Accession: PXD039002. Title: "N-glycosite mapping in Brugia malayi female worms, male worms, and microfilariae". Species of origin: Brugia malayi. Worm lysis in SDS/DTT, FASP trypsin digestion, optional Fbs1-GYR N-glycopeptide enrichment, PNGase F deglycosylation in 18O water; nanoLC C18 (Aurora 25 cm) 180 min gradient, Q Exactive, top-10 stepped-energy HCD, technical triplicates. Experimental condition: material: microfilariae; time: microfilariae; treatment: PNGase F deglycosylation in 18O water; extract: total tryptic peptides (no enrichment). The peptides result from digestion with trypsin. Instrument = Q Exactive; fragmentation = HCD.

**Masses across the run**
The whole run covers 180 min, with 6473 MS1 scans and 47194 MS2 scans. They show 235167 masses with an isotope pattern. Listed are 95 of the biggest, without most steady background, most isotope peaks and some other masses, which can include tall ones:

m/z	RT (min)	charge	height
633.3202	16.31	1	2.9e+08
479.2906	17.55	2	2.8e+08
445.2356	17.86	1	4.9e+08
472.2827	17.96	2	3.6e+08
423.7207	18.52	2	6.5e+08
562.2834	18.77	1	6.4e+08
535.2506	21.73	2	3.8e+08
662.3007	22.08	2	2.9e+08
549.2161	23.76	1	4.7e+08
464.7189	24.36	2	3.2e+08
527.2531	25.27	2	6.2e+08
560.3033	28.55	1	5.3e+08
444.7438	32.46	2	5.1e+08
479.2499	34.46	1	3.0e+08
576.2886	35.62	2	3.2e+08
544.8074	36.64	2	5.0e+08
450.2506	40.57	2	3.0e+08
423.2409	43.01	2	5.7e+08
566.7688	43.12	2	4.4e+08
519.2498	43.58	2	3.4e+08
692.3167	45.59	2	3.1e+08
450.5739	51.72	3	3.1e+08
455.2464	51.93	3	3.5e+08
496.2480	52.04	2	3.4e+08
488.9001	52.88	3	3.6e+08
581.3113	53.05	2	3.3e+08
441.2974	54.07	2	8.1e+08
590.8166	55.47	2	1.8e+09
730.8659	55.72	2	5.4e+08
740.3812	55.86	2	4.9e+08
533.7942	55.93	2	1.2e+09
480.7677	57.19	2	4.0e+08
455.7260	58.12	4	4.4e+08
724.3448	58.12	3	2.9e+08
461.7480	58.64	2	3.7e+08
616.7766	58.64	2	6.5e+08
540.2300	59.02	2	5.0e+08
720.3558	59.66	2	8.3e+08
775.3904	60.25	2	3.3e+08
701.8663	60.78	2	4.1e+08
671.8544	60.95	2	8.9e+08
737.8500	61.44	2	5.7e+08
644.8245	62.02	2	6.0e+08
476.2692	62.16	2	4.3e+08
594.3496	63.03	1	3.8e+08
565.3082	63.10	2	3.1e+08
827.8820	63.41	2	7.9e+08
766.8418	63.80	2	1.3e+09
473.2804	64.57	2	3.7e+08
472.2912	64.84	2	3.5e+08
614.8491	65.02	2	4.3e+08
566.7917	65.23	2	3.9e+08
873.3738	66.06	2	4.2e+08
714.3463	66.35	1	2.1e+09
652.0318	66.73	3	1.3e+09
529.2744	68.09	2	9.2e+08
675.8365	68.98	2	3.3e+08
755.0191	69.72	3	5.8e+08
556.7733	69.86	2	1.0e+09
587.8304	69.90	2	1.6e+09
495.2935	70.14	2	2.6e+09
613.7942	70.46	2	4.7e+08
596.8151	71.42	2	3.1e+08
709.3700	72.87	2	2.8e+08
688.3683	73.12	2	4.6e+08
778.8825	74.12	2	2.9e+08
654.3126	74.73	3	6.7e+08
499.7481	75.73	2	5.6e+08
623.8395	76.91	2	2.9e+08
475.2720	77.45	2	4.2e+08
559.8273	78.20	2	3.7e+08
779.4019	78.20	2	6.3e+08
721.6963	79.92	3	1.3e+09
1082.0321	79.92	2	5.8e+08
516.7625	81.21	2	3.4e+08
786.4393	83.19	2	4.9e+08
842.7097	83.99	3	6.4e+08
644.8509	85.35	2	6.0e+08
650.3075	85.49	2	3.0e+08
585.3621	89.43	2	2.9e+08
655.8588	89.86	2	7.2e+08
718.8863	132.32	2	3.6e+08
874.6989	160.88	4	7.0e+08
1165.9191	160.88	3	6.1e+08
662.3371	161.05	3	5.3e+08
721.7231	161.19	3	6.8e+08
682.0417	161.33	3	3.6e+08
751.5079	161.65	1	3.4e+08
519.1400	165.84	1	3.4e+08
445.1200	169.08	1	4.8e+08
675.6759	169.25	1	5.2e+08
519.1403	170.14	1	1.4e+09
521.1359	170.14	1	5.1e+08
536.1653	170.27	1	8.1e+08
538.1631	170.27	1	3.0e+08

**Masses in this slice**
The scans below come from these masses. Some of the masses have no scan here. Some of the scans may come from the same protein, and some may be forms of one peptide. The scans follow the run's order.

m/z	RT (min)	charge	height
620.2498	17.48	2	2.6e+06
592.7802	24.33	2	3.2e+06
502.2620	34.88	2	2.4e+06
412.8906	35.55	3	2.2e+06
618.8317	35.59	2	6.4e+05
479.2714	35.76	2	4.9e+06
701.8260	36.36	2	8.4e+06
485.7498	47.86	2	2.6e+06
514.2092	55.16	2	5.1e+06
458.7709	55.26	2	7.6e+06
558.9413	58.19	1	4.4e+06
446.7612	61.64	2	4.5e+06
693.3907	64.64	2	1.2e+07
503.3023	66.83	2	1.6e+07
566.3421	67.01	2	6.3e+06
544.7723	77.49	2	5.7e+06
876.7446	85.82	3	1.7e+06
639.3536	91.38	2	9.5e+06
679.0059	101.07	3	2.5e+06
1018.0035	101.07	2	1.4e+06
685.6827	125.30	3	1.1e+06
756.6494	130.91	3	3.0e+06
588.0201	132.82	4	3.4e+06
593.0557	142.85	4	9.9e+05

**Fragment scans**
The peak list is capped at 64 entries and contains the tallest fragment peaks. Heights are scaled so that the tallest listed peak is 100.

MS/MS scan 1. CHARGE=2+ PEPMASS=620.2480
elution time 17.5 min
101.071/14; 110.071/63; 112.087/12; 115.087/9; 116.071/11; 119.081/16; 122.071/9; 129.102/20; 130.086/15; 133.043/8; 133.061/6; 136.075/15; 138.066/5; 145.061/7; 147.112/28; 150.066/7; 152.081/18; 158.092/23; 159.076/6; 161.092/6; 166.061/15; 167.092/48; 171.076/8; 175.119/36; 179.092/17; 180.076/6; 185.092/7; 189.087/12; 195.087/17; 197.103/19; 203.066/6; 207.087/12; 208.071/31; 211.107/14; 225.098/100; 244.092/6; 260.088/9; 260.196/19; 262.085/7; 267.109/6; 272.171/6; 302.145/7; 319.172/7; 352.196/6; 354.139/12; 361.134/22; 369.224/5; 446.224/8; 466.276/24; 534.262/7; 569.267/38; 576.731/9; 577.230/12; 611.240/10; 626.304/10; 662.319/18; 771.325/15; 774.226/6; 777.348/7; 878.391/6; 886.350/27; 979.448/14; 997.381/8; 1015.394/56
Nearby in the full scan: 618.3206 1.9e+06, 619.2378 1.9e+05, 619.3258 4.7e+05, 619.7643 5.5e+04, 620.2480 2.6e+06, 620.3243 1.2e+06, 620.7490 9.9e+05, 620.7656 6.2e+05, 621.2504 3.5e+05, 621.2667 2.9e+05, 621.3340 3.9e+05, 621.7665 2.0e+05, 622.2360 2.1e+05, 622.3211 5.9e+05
Best hit: SHEDSDSYGSR, 0.99
What each peak is: 225.098 b2; 110.071 immonium H; 1015.394 y9; 569.267 y5; 175.119 y1; 886.350 y8; 158.092 y1-17; 197.103 a2; 771.325 y7; 136.075 immonium Y; 207.087 b2-18; 354.139 b3; 112.087 immonium R-17; 577.230 y10(2+) isotope; 611.240 p-18(2+); 576.731 y10(2+); 997.381 y9-18; 145.061 int. GS; 319.172 y3; 302.145 y3-17; 203.066 int. DS; 267.109 int. HE

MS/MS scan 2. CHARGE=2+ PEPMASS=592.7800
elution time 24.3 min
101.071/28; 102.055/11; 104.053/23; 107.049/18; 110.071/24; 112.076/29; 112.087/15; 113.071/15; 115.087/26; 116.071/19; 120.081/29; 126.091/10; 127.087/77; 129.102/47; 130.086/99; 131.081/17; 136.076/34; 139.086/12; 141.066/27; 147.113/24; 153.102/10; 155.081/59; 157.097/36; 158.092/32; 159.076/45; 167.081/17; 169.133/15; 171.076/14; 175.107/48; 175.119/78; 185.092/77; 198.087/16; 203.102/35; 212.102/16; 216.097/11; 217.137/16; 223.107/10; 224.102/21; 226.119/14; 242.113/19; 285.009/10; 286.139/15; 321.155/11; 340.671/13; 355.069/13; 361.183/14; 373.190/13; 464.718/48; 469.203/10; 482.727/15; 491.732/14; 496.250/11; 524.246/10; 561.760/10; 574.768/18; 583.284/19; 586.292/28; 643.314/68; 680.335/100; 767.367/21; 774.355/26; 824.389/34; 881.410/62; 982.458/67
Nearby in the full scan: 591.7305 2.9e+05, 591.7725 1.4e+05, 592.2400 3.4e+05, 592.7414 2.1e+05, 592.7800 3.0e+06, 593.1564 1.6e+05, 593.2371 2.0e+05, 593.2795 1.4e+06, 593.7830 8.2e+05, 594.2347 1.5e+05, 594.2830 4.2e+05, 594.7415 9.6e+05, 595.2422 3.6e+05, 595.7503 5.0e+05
Best hit: TTTGGSPSGTYR, 0.99
What each peak is: 680.335 y6; 175.119 y1; 185.092 b2-18; 982.458 y10; 881.410 y9; 175.107 a2; 203.102 b2; 136.076 immonium Y; 824.389 y8; 158.092 y1-17; 224.102 int. GSP-18; 767.367 y7; 583.284 y5; 242.113 int. GSP; 198.087 int. TGG-18; 286.139 b3-18; 112.087 immonium R-17; 482.727 y10-18(2+); 491.732 y10(2+); 340.671 y6(2+); 321.155 y2-17; 496.250 y4; 216.097 int. TGG

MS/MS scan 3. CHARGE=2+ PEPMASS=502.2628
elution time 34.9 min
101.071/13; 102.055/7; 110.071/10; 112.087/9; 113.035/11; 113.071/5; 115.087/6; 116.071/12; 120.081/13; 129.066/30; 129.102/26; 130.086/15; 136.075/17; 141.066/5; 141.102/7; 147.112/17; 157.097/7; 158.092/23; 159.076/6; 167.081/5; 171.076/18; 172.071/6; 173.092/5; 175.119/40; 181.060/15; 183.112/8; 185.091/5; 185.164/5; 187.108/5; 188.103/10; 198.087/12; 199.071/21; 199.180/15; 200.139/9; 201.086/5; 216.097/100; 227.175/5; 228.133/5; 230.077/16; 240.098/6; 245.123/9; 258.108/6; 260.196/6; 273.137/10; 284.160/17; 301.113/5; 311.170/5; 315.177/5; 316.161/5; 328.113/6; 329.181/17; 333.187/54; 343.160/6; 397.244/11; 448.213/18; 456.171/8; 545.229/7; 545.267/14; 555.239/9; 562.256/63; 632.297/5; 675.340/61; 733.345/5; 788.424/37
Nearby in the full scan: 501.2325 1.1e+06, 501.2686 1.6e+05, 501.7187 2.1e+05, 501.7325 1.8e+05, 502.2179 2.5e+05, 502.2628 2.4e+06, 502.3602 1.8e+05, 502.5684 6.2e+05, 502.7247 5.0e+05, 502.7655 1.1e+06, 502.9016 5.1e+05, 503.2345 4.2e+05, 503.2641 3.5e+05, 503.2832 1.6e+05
Best hit: TNIINDASR, 0.99
What each peak is: 216.097 b2; 562.256 y5; 675.340 y6; 333.187 y3; 175.119 y1; 788.424 y7; 158.092 y1-17; 199.071 b2-17; 448.213 y4; 329.181 b3; 230.077 int. ND; 199.180 int. II-28; 198.087 b2-18; 188.103 a2; 245.123 y2-17; 112.087 immonium R-17; 200.139 int. NI-28; 545.229 y5-17; 343.160 int. IND; 159.076 int. AS; 228.133 int. NI; 316.161 y3-17; 311.170 b3-18; 301.113 int. NDA; 315.177 y3-18; 227.175 int. II; 141.066 int. AS-18

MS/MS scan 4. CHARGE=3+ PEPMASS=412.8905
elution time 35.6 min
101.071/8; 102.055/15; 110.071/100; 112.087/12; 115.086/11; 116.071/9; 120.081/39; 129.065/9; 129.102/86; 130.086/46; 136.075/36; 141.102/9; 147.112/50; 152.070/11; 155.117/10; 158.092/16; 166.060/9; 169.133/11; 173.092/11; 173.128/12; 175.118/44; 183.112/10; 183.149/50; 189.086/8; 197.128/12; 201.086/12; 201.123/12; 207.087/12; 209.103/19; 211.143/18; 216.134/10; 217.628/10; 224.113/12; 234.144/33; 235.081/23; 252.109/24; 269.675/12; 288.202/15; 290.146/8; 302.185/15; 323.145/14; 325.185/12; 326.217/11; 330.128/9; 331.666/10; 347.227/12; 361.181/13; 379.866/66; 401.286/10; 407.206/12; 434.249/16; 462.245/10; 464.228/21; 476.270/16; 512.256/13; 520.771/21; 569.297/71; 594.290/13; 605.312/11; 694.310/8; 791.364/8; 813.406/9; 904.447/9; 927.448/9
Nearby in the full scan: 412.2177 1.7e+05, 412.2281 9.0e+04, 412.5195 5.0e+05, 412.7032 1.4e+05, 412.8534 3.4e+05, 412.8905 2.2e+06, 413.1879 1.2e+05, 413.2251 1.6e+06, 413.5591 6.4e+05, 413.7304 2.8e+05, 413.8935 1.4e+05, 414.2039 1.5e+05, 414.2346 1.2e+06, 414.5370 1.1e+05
Best hit: VPLNHAEELSK, 0.99
What each peak is: 110.071 immonium H; 129.102 y1-18; 569.297 y10(2+); 379.866 y10(3+); 147.112 y1; 130.086 y1-17; 234.144 y2; 520.771 y9(2+); 464.228 y8(2+); 476.270 y4; 102.055 immonium E; 323.145 int. NHA; 512.256 y9-17(2+); 325.185 int. PLN; 347.227 y3; 407.206 y7(2+); 197.128 b2; 605.312 y5; 169.133 a2; 462.245 int. PLNH; 216.134 y2-18; 927.448 y8; 813.406 y7; 330.128 int. AEE

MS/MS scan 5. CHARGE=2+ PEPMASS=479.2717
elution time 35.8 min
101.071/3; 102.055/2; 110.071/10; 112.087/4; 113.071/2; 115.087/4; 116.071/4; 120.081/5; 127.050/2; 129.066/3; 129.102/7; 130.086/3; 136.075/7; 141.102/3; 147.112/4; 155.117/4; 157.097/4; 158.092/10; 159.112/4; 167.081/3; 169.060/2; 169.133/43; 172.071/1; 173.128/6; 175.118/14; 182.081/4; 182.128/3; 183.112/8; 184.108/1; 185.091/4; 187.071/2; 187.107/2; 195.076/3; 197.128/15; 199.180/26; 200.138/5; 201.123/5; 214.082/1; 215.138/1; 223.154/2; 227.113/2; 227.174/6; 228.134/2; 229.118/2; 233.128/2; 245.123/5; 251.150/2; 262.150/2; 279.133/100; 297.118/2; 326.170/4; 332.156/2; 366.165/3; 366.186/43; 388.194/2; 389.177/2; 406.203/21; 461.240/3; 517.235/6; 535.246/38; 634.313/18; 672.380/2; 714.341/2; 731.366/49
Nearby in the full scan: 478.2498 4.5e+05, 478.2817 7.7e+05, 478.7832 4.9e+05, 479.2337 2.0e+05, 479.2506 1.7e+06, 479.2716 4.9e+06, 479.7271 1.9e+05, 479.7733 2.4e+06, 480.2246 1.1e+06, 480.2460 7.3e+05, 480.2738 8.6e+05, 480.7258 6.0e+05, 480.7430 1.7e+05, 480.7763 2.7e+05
Best hit: IIPVEGSSR, 0.99
What each peak is: 731.366 y7; 169.133 int. PV-28; 366.186 y7(2+); 535.246 y5; 199.180 a2; 406.203 y4; 634.313 y6; 197.128 int. PV; 175.118 y1; 158.092 y1-17; 227.174 b2; 517.235 y5-18; 201.123 int. VE-28; 245.123 y2-17; 326.170 int. PVE; 112.087 immonium R-17; 229.118 int. VE; 169.060 int. EG-18; 262.150 y2; 714.341 y7-17; 187.071 int. EG; 102.055 immonium E; 332.156 y3-17; 389.177 y4-17; 388.194 y4-18

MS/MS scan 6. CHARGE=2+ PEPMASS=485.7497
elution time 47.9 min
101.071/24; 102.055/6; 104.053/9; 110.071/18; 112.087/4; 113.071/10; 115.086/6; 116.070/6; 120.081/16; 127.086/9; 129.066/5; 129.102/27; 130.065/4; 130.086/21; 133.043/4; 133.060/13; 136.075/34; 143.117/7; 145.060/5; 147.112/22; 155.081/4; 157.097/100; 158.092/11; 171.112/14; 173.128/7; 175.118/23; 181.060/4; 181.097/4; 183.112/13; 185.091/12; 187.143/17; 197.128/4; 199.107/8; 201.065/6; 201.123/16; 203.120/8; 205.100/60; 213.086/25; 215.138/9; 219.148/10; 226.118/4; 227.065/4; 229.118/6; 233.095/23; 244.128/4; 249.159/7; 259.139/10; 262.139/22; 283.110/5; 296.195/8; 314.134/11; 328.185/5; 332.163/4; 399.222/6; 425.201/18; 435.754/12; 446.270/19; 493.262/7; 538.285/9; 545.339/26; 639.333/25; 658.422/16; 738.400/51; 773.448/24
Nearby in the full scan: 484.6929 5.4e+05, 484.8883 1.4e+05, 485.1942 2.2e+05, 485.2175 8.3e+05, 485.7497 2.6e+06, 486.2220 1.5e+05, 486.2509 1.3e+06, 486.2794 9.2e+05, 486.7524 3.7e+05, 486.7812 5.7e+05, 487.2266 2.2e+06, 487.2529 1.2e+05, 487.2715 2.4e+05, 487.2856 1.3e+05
Best hit: TMVTLYDK, 0.99
What each peak is: 205.100 a2; 738.400 y6; 136.075 immonium Y; 129.102 y1-18; 639.333 y5; 233.095 b2; 147.112 y1; 262.139 y2; 130.086 y1-17; 425.201 y3; 538.285 y4; 104.053 immonium M; 332.163 b3; 244.128 y2-18

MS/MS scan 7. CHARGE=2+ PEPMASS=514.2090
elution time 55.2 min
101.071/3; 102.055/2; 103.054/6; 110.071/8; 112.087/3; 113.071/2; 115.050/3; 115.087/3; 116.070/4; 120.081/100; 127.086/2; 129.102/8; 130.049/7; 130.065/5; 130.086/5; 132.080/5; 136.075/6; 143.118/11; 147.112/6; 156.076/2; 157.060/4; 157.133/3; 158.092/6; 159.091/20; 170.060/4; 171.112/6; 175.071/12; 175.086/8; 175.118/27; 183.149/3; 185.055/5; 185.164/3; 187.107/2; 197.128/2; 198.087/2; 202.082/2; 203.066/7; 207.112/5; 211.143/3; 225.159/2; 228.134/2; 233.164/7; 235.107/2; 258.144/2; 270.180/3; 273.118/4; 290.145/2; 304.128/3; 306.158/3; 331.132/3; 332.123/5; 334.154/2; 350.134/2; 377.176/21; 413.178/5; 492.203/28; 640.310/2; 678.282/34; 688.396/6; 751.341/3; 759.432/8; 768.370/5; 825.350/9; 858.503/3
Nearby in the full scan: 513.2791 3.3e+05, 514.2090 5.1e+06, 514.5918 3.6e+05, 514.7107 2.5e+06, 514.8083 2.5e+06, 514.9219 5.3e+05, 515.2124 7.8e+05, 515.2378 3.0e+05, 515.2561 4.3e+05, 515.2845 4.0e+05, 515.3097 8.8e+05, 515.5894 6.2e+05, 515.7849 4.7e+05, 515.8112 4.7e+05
Best hit: DSFWDSDR, 0.99
What each peak is: 120.081 immonium F; 678.282 y5; 492.203 y4; 175.118 y1; 377.176 y3; 159.091 immonium W; 175.071 a2; 825.350 y6; 203.066 b2; 158.092 y1-17; 413.178 y6(2+); 332.123 b3-18; 207.112 int. SF-28; 185.055 b2-18; 273.118 y2-17; 306.158 int. FW-28; 112.087 immonium R-17; 331.132 y5-17(2+); 290.145 y2; 334.154 int. FW; 350.134 b3; 235.107 int. SF

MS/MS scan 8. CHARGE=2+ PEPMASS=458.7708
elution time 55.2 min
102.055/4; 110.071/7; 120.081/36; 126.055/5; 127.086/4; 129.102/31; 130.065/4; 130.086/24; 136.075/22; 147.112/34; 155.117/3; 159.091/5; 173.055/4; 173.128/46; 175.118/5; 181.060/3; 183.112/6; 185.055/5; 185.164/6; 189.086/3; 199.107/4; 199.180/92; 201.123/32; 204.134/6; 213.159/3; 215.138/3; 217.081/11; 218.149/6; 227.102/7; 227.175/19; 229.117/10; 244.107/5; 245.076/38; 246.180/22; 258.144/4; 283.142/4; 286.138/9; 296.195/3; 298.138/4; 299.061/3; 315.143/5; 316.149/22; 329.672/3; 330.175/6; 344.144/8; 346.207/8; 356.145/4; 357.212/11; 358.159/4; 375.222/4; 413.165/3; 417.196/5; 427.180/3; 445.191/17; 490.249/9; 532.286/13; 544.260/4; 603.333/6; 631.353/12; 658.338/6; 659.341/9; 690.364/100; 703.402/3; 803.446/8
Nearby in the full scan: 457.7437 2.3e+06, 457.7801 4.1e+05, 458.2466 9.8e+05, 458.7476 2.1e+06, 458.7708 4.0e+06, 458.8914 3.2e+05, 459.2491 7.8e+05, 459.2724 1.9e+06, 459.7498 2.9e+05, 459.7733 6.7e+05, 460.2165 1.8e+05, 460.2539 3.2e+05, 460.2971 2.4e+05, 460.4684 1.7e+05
Best hit: LISIDEVK, 0.99
What each peak is: 690.364 y6; 199.180 a2; 173.128 int. IS-28; 245.076 int. DE; 147.112 y1; 201.123 int. IS; 129.102 y1-18; 130.086 y1-17; 316.149 int. SID; 246.180 y2; 227.175 b2; 445.191 int. SIDE; 217.081 int. DE-28; 357.212 y3-18; 229.117 int. ID; 490.249 y4; 803.446 y7; 344.144 int. DEV; 603.333 y5; 183.112 int. IS-18; 102.055 immonium E; 298.138 int. SID-18; 375.222 y3; 358.159 int. IDE; 296.195 b3-18
Likely co-fragmented peptide: DGLVWGAAK/2 at m/z 458.75, with 173.055 b2; 218.149 y2; 286.138 b3; 346.207 y4; 532.286 y5; 631.353 y6

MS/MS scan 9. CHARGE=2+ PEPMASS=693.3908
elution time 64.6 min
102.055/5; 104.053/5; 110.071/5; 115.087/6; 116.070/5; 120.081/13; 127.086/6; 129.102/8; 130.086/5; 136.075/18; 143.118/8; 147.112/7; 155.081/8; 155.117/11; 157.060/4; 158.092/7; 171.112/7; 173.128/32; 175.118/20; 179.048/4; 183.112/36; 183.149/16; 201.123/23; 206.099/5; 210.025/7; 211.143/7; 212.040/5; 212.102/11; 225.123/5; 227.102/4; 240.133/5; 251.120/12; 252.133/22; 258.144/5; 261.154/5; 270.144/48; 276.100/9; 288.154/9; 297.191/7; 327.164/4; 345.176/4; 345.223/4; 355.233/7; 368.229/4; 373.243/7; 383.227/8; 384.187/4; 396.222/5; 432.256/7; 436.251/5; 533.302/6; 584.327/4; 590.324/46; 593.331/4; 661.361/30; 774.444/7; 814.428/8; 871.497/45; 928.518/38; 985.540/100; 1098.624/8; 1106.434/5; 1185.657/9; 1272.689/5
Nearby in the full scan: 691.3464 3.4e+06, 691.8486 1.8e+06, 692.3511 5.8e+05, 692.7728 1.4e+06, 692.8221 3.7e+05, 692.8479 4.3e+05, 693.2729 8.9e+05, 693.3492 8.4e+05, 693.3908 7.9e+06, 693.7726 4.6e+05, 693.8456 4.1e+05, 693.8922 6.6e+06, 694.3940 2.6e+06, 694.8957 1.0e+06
Best hit: ISSIGGPLAGTSGLR, 0.99
What each peak is: 985.540 y11; 270.144 b3-18; 590.324 y6; 871.497 y9; 928.518 y10; 183.112 b2-18; 173.128 a2; 661.361 y7; 201.123 b2; 175.118 y1; 183.149 int. PL-28; 212.102 int. GGP; 288.154 b3; 1185.657 y13; 143.118 int. IG-28; 1098.624 y12; 155.081 int. GP; 383.227 b4-18; 432.256 y4; 171.112 int. IG; 211.143 int. PL; 158.092 y1-17; 774.444 y8; 127.086 int. GP-28; 533.302 y5; 436.251 y9(2+); 1272.689 y14; 240.133 int. SIG-18; 258.144 int. SIG; 345.176 int. SSIG; 593.331 y13(2+); 584.327 y13-18(2+); 345.223 y3

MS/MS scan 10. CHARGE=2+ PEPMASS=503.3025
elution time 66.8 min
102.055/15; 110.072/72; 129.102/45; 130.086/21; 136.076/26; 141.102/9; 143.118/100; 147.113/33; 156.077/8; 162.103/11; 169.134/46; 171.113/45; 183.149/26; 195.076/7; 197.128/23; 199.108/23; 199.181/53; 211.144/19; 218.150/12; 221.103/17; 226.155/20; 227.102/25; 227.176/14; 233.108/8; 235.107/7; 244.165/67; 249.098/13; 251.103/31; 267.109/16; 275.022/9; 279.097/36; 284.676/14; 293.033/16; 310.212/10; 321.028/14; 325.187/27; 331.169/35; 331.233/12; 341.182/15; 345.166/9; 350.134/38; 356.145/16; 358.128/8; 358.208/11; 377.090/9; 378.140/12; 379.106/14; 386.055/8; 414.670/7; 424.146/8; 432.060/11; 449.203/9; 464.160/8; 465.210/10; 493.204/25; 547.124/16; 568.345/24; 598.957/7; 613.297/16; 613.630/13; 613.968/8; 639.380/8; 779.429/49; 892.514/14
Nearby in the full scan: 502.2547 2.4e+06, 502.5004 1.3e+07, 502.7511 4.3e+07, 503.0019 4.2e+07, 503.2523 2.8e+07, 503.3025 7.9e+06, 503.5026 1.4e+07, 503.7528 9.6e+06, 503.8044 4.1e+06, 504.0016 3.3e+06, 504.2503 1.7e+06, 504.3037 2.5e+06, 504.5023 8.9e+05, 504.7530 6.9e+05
Best hit: ILDYAVLAK, 0.99
What each peak is: 199.181 a2; 779.429 y7; 129.102 y1-18; 147.113 y1; 136.076 immonium Y; 130.086 y1-17; 892.514 y8; 227.176 b2; 331.233 y3; 218.150 y2

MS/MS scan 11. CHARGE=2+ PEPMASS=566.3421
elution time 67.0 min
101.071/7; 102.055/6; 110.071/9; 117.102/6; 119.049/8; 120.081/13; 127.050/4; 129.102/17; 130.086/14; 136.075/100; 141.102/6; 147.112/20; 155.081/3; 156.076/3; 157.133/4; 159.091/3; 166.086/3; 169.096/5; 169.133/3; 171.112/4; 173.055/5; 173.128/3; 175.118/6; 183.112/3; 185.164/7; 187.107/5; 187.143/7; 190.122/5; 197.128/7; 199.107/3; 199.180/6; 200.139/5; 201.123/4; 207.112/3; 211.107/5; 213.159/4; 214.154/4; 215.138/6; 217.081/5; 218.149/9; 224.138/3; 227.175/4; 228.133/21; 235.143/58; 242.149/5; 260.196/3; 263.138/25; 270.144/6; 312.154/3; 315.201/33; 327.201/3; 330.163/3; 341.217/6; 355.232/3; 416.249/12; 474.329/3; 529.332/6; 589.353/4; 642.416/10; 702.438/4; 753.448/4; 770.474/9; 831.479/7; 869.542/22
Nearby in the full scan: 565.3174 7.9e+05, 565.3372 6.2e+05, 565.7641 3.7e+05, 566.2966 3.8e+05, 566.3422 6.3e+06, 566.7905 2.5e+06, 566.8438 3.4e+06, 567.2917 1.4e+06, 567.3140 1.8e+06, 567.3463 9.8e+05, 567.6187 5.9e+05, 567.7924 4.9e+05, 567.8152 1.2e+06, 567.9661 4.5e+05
Best hit: YVVQLLTPAK, 0.99
What each peak is: 136.075 immonium Y; 235.143 a2; 315.201 y3; 263.138 b2; 869.542 y8; 228.133 int. VQ; 147.112 y1; 129.102 y1-18; 130.086 y1-17; 416.249 y4; 642.416 y6; 218.149 y2; 770.474 y7; 197.128 int. LT-18; 187.143 int. LT-28; 101.071 immonium Q; 215.138 int. LT; 529.332 y5; 141.102 int. PA-28; 341.217 int. VQL; 199.180 int. LL-28; 270.144 int. TPA; 169.096 int. PA; 200.139 y2-18; 242.149 int. QL; 753.448 y7-17; 201.123 y2-17; 227.175 int. LL; 171.112 int. TP-28; 214.154 int. QL-28; 327.201 int. VVQ; 199.107 int. TP; 355.232 int. QLL

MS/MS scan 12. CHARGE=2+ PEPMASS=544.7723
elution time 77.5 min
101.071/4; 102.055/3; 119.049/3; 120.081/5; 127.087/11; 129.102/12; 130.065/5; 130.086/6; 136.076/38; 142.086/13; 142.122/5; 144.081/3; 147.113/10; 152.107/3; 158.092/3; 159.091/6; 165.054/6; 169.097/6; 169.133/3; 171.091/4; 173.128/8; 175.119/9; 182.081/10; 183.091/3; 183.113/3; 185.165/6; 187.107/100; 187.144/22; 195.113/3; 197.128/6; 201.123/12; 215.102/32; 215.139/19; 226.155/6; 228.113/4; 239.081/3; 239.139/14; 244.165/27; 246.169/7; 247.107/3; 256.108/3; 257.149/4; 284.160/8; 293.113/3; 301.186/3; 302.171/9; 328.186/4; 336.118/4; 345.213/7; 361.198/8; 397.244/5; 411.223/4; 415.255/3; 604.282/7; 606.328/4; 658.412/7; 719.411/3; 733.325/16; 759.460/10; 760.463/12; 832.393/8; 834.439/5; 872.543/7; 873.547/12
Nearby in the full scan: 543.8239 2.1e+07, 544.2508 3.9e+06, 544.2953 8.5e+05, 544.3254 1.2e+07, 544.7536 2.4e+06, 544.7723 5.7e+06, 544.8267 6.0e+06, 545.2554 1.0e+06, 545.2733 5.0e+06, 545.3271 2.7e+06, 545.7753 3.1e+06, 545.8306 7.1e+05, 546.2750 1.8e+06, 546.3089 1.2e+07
Best hit: (ac)-TLVENEWR, 0.90
What each peak is: 733.325 y5; 239.139 b2-18; 175.119 y1; 832.393 y6; 361.198 y2; 604.282 y4; 159.091 immonium W; 257.149 b2; 158.092 y1-17; 102.055 immonium E

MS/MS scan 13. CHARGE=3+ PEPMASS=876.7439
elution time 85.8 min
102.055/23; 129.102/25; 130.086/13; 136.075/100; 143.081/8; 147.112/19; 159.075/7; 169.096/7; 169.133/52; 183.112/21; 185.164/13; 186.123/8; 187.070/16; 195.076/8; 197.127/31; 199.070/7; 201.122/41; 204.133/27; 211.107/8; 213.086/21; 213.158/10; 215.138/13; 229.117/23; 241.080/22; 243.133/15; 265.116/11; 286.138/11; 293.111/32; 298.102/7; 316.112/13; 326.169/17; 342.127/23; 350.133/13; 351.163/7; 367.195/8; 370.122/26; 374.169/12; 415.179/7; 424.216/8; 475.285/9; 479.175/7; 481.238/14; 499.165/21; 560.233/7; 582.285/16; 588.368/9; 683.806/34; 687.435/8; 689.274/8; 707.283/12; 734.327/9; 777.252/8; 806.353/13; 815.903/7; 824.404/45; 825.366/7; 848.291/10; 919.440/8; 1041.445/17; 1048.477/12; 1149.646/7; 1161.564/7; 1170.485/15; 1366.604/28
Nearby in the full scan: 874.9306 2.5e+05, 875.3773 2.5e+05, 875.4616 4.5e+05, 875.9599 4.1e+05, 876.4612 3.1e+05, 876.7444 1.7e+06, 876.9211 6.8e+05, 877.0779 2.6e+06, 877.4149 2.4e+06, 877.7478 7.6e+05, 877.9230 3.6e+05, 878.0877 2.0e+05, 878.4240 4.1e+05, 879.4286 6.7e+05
Best hit: EVYEGEVIELTPVESENETGGYGK, 0.99
What each peak is: 136.075 immonium Y; 169.133 int. PV-28; 201.122 a2; 683.806 y13(2+); 293.111 int. YE; 197.127 int. PV; 1366.604 y13; 204.133 y2; 129.102 y1-18; 229.117 b2; 102.055 a1; 147.112 y1; 326.169 int. PVE; 1041.445 y10; 582.285 y6; 187.070 int. EG; 1170.485 y11; 243.133 int. IE; 481.238 y5; 806.353 b7; 215.138 int. LT; 185.164 int. VI-28; 350.133 int. YEG; 130.086 y1-17; 316.112 int. EGE; 374.169 b3-18; 1048.477 b9; 707.283 b6; 265.116 int. YE-28; 286.138 int. GEV; 213.158 int. VI; 734.327 y14(2+); 919.440 b8; 367.195 y3; 211.107 b2-18; 689.274 b6-18; 424.216 y4; 186.123 y2-18; 298.102 int. EGE-18; 560.233 b5-18; 479.175 int. YEGE; 825.366 y8; 415.179 int. EGEV; 1161.564 b10; 159.075 int. TG

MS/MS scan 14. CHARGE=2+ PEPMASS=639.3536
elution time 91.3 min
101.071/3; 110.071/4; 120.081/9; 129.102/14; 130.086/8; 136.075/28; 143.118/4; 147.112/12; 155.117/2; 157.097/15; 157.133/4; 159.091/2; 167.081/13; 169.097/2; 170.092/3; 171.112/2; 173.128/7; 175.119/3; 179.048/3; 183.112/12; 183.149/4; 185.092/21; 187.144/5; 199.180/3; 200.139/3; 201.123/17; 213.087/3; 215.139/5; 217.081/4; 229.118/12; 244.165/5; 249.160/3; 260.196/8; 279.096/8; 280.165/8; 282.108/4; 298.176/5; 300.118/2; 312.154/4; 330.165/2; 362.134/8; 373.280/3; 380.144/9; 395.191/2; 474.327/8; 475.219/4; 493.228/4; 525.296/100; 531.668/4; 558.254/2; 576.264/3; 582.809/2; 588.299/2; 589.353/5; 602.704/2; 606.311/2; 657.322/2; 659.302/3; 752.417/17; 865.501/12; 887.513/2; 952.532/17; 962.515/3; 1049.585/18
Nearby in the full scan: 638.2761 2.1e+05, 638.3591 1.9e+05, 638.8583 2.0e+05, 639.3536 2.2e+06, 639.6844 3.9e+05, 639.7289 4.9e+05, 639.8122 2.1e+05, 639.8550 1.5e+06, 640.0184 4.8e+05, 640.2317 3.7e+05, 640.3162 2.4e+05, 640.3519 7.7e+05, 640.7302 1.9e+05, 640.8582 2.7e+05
Best hit: LDPSIYDTLLK, 0.99
What each peak is: 525.296 y9(2+); 136.075 immonium Y; 185.092 int. PS; 1049.585 y9; 752.417 y6; 201.123 a2; 952.532 y8; 157.097 int. PS-28; 129.102 y1-18; 167.081 int. PS-18; 147.112 y1; 865.501 y7; 229.118 b2; 380.144 int. YDT; 362.134 int. YDT-18; 474.327 y4; 130.086 y1-17; 279.096 int. YD; 260.196 y2; 298.176 a3; 215.139 int. TL; 589.353 y5; 187.144 int. TL-28; 493.228 int. IYDT; 282.108 int. DPS-18; 312.154 int. DTL-18; 217.081 int. DT; 373.280 y3; 213.087 int. DP; 576.264 int. PSIYD; 330.165 int. DTL; 582.809 y10(2+); 395.191 b4-18; 300.118 int. DPS

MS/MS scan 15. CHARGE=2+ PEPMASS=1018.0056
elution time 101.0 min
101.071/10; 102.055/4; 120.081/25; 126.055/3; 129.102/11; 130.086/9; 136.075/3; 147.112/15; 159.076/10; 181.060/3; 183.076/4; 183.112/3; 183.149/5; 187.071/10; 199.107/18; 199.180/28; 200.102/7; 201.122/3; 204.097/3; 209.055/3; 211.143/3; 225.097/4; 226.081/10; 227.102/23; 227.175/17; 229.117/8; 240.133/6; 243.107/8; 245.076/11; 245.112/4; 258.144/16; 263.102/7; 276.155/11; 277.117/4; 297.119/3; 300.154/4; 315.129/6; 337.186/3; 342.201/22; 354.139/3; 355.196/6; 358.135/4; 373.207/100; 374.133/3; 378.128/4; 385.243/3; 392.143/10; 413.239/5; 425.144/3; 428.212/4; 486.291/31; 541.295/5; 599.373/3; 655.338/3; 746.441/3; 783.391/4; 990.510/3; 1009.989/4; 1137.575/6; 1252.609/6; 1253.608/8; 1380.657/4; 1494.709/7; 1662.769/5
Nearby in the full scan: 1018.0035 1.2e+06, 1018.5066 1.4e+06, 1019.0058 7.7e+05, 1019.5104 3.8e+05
Best hit: LLDAQNQDFDEFILPEK, 0.99
What each peak is: 373.207 y3; 486.291 y4; 199.180 a2; 120.081 immonium F; 227.102 int. PE; 342.201 b3; 199.107 int. PE-28; 227.175 b2; 258.144 y2-18; 147.112 y1; 245.076 int. DE; 129.102 y1-18; 276.155 y2; 101.071 immonium Q; 159.076 int. DA-28; 392.143 int. FDE; 187.071 int. DA; 130.086 y1-17; 243.107 int. QN; 229.117 int. LD; 1253.608 y10 isotope; 1494.709 y12; 200.102 int. AQ; 263.102 int. DF; 315.129 int. DAQ; 1137.575 y9; 1252.609 y10; 355.196 y3-18; 413.239 b4; 183.149 int. LP-28; 541.295 b5; 1380.657 y11; 300.154 int. LDA; 358.135 int. NQD; 102.055 immonium E; 428.212 int. LDAQ; 378.128 int. DFD; 277.117 int. EF; 783.391 b7; 201.122 int. LD-28; 599.373 y5; 385.243 a4; 990.510 y8; 211.143 int. LP; 746.441 y6; 655.338 b6; 374.133 int. FDE-18

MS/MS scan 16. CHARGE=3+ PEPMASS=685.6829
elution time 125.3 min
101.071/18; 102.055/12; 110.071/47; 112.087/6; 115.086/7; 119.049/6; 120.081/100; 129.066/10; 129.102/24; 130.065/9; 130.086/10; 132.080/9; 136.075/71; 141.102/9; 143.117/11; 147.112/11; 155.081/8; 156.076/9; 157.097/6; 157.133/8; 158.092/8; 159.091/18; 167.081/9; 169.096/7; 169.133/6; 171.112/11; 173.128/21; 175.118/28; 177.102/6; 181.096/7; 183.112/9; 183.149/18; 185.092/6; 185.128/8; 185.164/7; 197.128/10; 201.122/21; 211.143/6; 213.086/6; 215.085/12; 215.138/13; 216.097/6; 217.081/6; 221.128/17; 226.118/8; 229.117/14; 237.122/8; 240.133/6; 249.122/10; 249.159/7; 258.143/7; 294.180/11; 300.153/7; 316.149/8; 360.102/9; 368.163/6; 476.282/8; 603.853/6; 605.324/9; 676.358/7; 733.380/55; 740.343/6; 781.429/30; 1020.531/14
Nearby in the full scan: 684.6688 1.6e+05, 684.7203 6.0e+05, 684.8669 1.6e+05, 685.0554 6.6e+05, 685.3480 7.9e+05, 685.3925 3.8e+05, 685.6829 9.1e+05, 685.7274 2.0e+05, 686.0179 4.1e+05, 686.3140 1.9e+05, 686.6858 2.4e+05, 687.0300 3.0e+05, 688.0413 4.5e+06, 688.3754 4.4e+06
Best hit: LDEDALTYLSSLGAETSLR at M+1, 0.90
What each peak is: 136.075 immonium Y; 733.380 y7; 175.118 y1; 201.122 a2; 229.117 b2; 1020.531 y10; 102.055 immonium E; 605.324 y5; 360.102 int. DED; 158.092 y1-17; 476.282 y4; 676.358 y6; 300.153 int. DAL; 258.143 int. SLG; 740.343 b7-18; 240.133 int. SLG-18; 112.087 immonium R-17

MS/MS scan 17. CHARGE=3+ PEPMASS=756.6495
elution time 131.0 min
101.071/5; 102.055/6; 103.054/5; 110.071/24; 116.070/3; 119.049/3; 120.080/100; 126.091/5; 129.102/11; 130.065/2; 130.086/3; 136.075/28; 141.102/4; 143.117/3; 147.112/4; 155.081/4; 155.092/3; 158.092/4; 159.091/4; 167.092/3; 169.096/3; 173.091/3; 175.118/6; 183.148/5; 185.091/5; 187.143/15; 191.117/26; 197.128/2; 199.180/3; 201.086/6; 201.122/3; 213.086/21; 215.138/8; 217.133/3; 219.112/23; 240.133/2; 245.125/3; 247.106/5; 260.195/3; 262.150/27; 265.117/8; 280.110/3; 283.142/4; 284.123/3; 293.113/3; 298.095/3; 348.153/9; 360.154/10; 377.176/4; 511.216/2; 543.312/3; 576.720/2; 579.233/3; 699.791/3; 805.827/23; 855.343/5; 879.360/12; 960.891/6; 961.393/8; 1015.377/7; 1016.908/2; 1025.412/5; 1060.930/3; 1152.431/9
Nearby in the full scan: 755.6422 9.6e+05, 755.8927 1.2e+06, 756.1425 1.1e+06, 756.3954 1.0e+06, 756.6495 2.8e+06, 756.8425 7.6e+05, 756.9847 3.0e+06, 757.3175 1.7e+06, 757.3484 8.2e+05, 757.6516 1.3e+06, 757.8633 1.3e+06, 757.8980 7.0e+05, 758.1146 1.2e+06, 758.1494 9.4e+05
Best hit: FAEYFPDFVHC(cam)FESDDSR, 0.99
What each peak is: 120.080 immonium F; 136.075 immonium Y; 262.150 y2; 191.117 a2; 110.071 immonium H; 219.112 b2; 805.827 y13(2+); 213.086 int. PD; 879.360 y14(2+); 360.154 y3-17; 348.153 b3; 1152.431 y9; 961.393 y15(2+) isotope; 265.117 int. EY-28; 1015.377 y8; 960.891 y15(2+); 175.118 y1; 102.055 immonium E; 201.086 int. AE; 185.091 int. PD-28; 855.343 y7; 1025.412 y16(2+); 158.092 y1-17; 377.176 y3; 699.791 y11(2+); 293.113 int. EY; 298.095 int. HC(cam); 173.091 int. AE-28; 245.125 y2-17; 579.233 y5; 1060.930 y17(2+); 1016.908 y16-17(2+); 576.720 y9(2+); 511.216 b4

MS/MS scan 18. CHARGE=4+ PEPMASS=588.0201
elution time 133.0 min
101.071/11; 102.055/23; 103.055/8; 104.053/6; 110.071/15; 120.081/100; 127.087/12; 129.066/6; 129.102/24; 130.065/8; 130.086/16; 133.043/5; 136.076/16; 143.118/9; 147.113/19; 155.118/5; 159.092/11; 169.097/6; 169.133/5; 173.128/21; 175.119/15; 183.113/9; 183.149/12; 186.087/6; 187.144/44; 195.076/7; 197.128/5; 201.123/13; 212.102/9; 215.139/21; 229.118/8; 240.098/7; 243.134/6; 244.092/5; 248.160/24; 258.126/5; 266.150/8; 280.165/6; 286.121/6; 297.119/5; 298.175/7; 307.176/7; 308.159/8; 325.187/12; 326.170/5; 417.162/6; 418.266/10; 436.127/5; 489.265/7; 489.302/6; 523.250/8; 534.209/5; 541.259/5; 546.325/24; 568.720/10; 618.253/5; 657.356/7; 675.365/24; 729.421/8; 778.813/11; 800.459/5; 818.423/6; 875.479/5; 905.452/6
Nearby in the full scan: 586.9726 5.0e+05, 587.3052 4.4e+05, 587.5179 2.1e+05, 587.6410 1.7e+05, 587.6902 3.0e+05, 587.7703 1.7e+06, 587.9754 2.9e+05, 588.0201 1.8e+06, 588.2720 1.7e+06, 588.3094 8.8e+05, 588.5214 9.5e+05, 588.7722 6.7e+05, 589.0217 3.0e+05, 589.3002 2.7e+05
Best hit: no confident match

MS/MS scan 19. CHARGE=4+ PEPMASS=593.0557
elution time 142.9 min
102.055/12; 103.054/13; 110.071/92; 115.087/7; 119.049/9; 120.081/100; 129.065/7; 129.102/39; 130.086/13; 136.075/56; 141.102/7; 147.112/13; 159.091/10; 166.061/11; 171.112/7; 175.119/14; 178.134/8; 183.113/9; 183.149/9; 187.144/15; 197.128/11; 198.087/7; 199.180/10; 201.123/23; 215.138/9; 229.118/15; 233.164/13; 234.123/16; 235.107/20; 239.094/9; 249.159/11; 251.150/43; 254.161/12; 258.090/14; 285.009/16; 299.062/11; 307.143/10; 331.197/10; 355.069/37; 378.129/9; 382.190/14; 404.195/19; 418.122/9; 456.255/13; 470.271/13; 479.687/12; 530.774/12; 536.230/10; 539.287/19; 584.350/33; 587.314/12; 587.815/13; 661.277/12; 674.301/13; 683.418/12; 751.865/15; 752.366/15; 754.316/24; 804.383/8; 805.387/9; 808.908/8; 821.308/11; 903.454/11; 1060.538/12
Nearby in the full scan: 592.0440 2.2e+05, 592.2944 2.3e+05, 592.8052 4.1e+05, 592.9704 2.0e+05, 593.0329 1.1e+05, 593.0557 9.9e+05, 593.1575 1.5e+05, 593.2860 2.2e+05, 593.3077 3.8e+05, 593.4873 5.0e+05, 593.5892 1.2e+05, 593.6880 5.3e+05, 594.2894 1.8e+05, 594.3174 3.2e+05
Best hit: LHMEQDLNTLLDFDVPRPSK at M+1, 0.99
What each peak is: 120.081 immonium F; 110.071 immonium H; 251.150 b2; 129.102 y1-18; 584.350 y5; 754.316 b6; 752.366 y19(3+); 382.190 b3; 130.086 y1-17; 587.815 y10(2+) isotope; 147.112 y1; 470.271 y4-17; 587.314 y10(2+); 683.418 y6; 102.055 immonium E; 530.774 y9(2+); 1060.538 y9; 331.197 y3; 378.129 int. DFD

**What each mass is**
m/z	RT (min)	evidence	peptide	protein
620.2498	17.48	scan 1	SHEDSDSYGSR	Bma-hsp-43
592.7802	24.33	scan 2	TTTGGSPSGTYR	Bma-hsp-43
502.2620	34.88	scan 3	TNIINDASR	Bma-hsp-43
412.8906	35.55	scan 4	VPLNHAEELSK	Bm9752 (A0A0H5SJW8)
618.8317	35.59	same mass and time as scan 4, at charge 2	VPLNHAEELSK	Bm9752 (A0A0H5SJW8)
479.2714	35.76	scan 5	IIPVEGSSR	Bma-hsp-43
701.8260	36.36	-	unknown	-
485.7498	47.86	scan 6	TMVTLYDK	Bm9752 (A0A0H5SJW8)
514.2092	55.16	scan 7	DSFWDSDR	Bma-hsp-43
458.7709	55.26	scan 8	LISIDEVK	Bma-ruvb-1
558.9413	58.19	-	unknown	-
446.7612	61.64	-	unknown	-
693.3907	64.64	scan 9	ISSIGGPLAGTSGLR	Bm9752 (A0A0H5SJW8)
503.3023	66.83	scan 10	ILDYAVLAK	Bm9752 (A0A0H5SJW8)
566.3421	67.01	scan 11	YVVQLLTPAK	Bma-ruvb-1
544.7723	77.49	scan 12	(ac)-TLVENEWR	Bma-hsp-43
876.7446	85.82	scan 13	EVYEGEVIELTPVESENETGGYGK	Bma-ruvb-1
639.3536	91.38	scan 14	LDPSIYDTLLK	Bma-ruvb-1
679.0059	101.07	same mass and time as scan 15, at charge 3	LLDAQNQDFDEFILPEK	Bm9752 (A0A0H5SJW8)
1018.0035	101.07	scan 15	LLDAQNQDFDEFILPEK	Bm9752 (A0A0H5SJW8)
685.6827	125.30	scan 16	LDEDALTYLSSLGAETSLR at M+1	Bma-ruvb-1
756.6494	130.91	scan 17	FAEYFPDFVHC(cam)FESDDSR	Bm9752 (A0A0H5SJW8)
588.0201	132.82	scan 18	unknown	-
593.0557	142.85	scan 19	LHMEQDLNTLLDFDVPRPSK at M+1	Bm9752 (A0A0H5SJW8)

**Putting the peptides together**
- Scans 1, 2, 3, 5, 7 and 12: 6 peptides of BMA-HSP-43, isoform a (Bma-hsp-43, A0A1P6CGY2). These scans cover residues 2-9, 19-26, 111-119, 204-212, 226-236 and 258-269 of its 357 residues.
- Scans 4, 6, 9, 10, 15, 17 and 19: 7 peptides of Bm9752 (Bm9752, A0A0H5SJW8). These scans cover residues 33-63, 74-82, 201-217, 267-284, 358-372 and 473-480 of its 483 residues.
- Scans 8, 11, 13, 14 and 16: 5 peptides of RuvB-like helicase (Bma-ruvb-1, A0A1P6BMC2). These scans cover residues 21-28, 151-174, 194-204 and 408-436 of its 512 residues.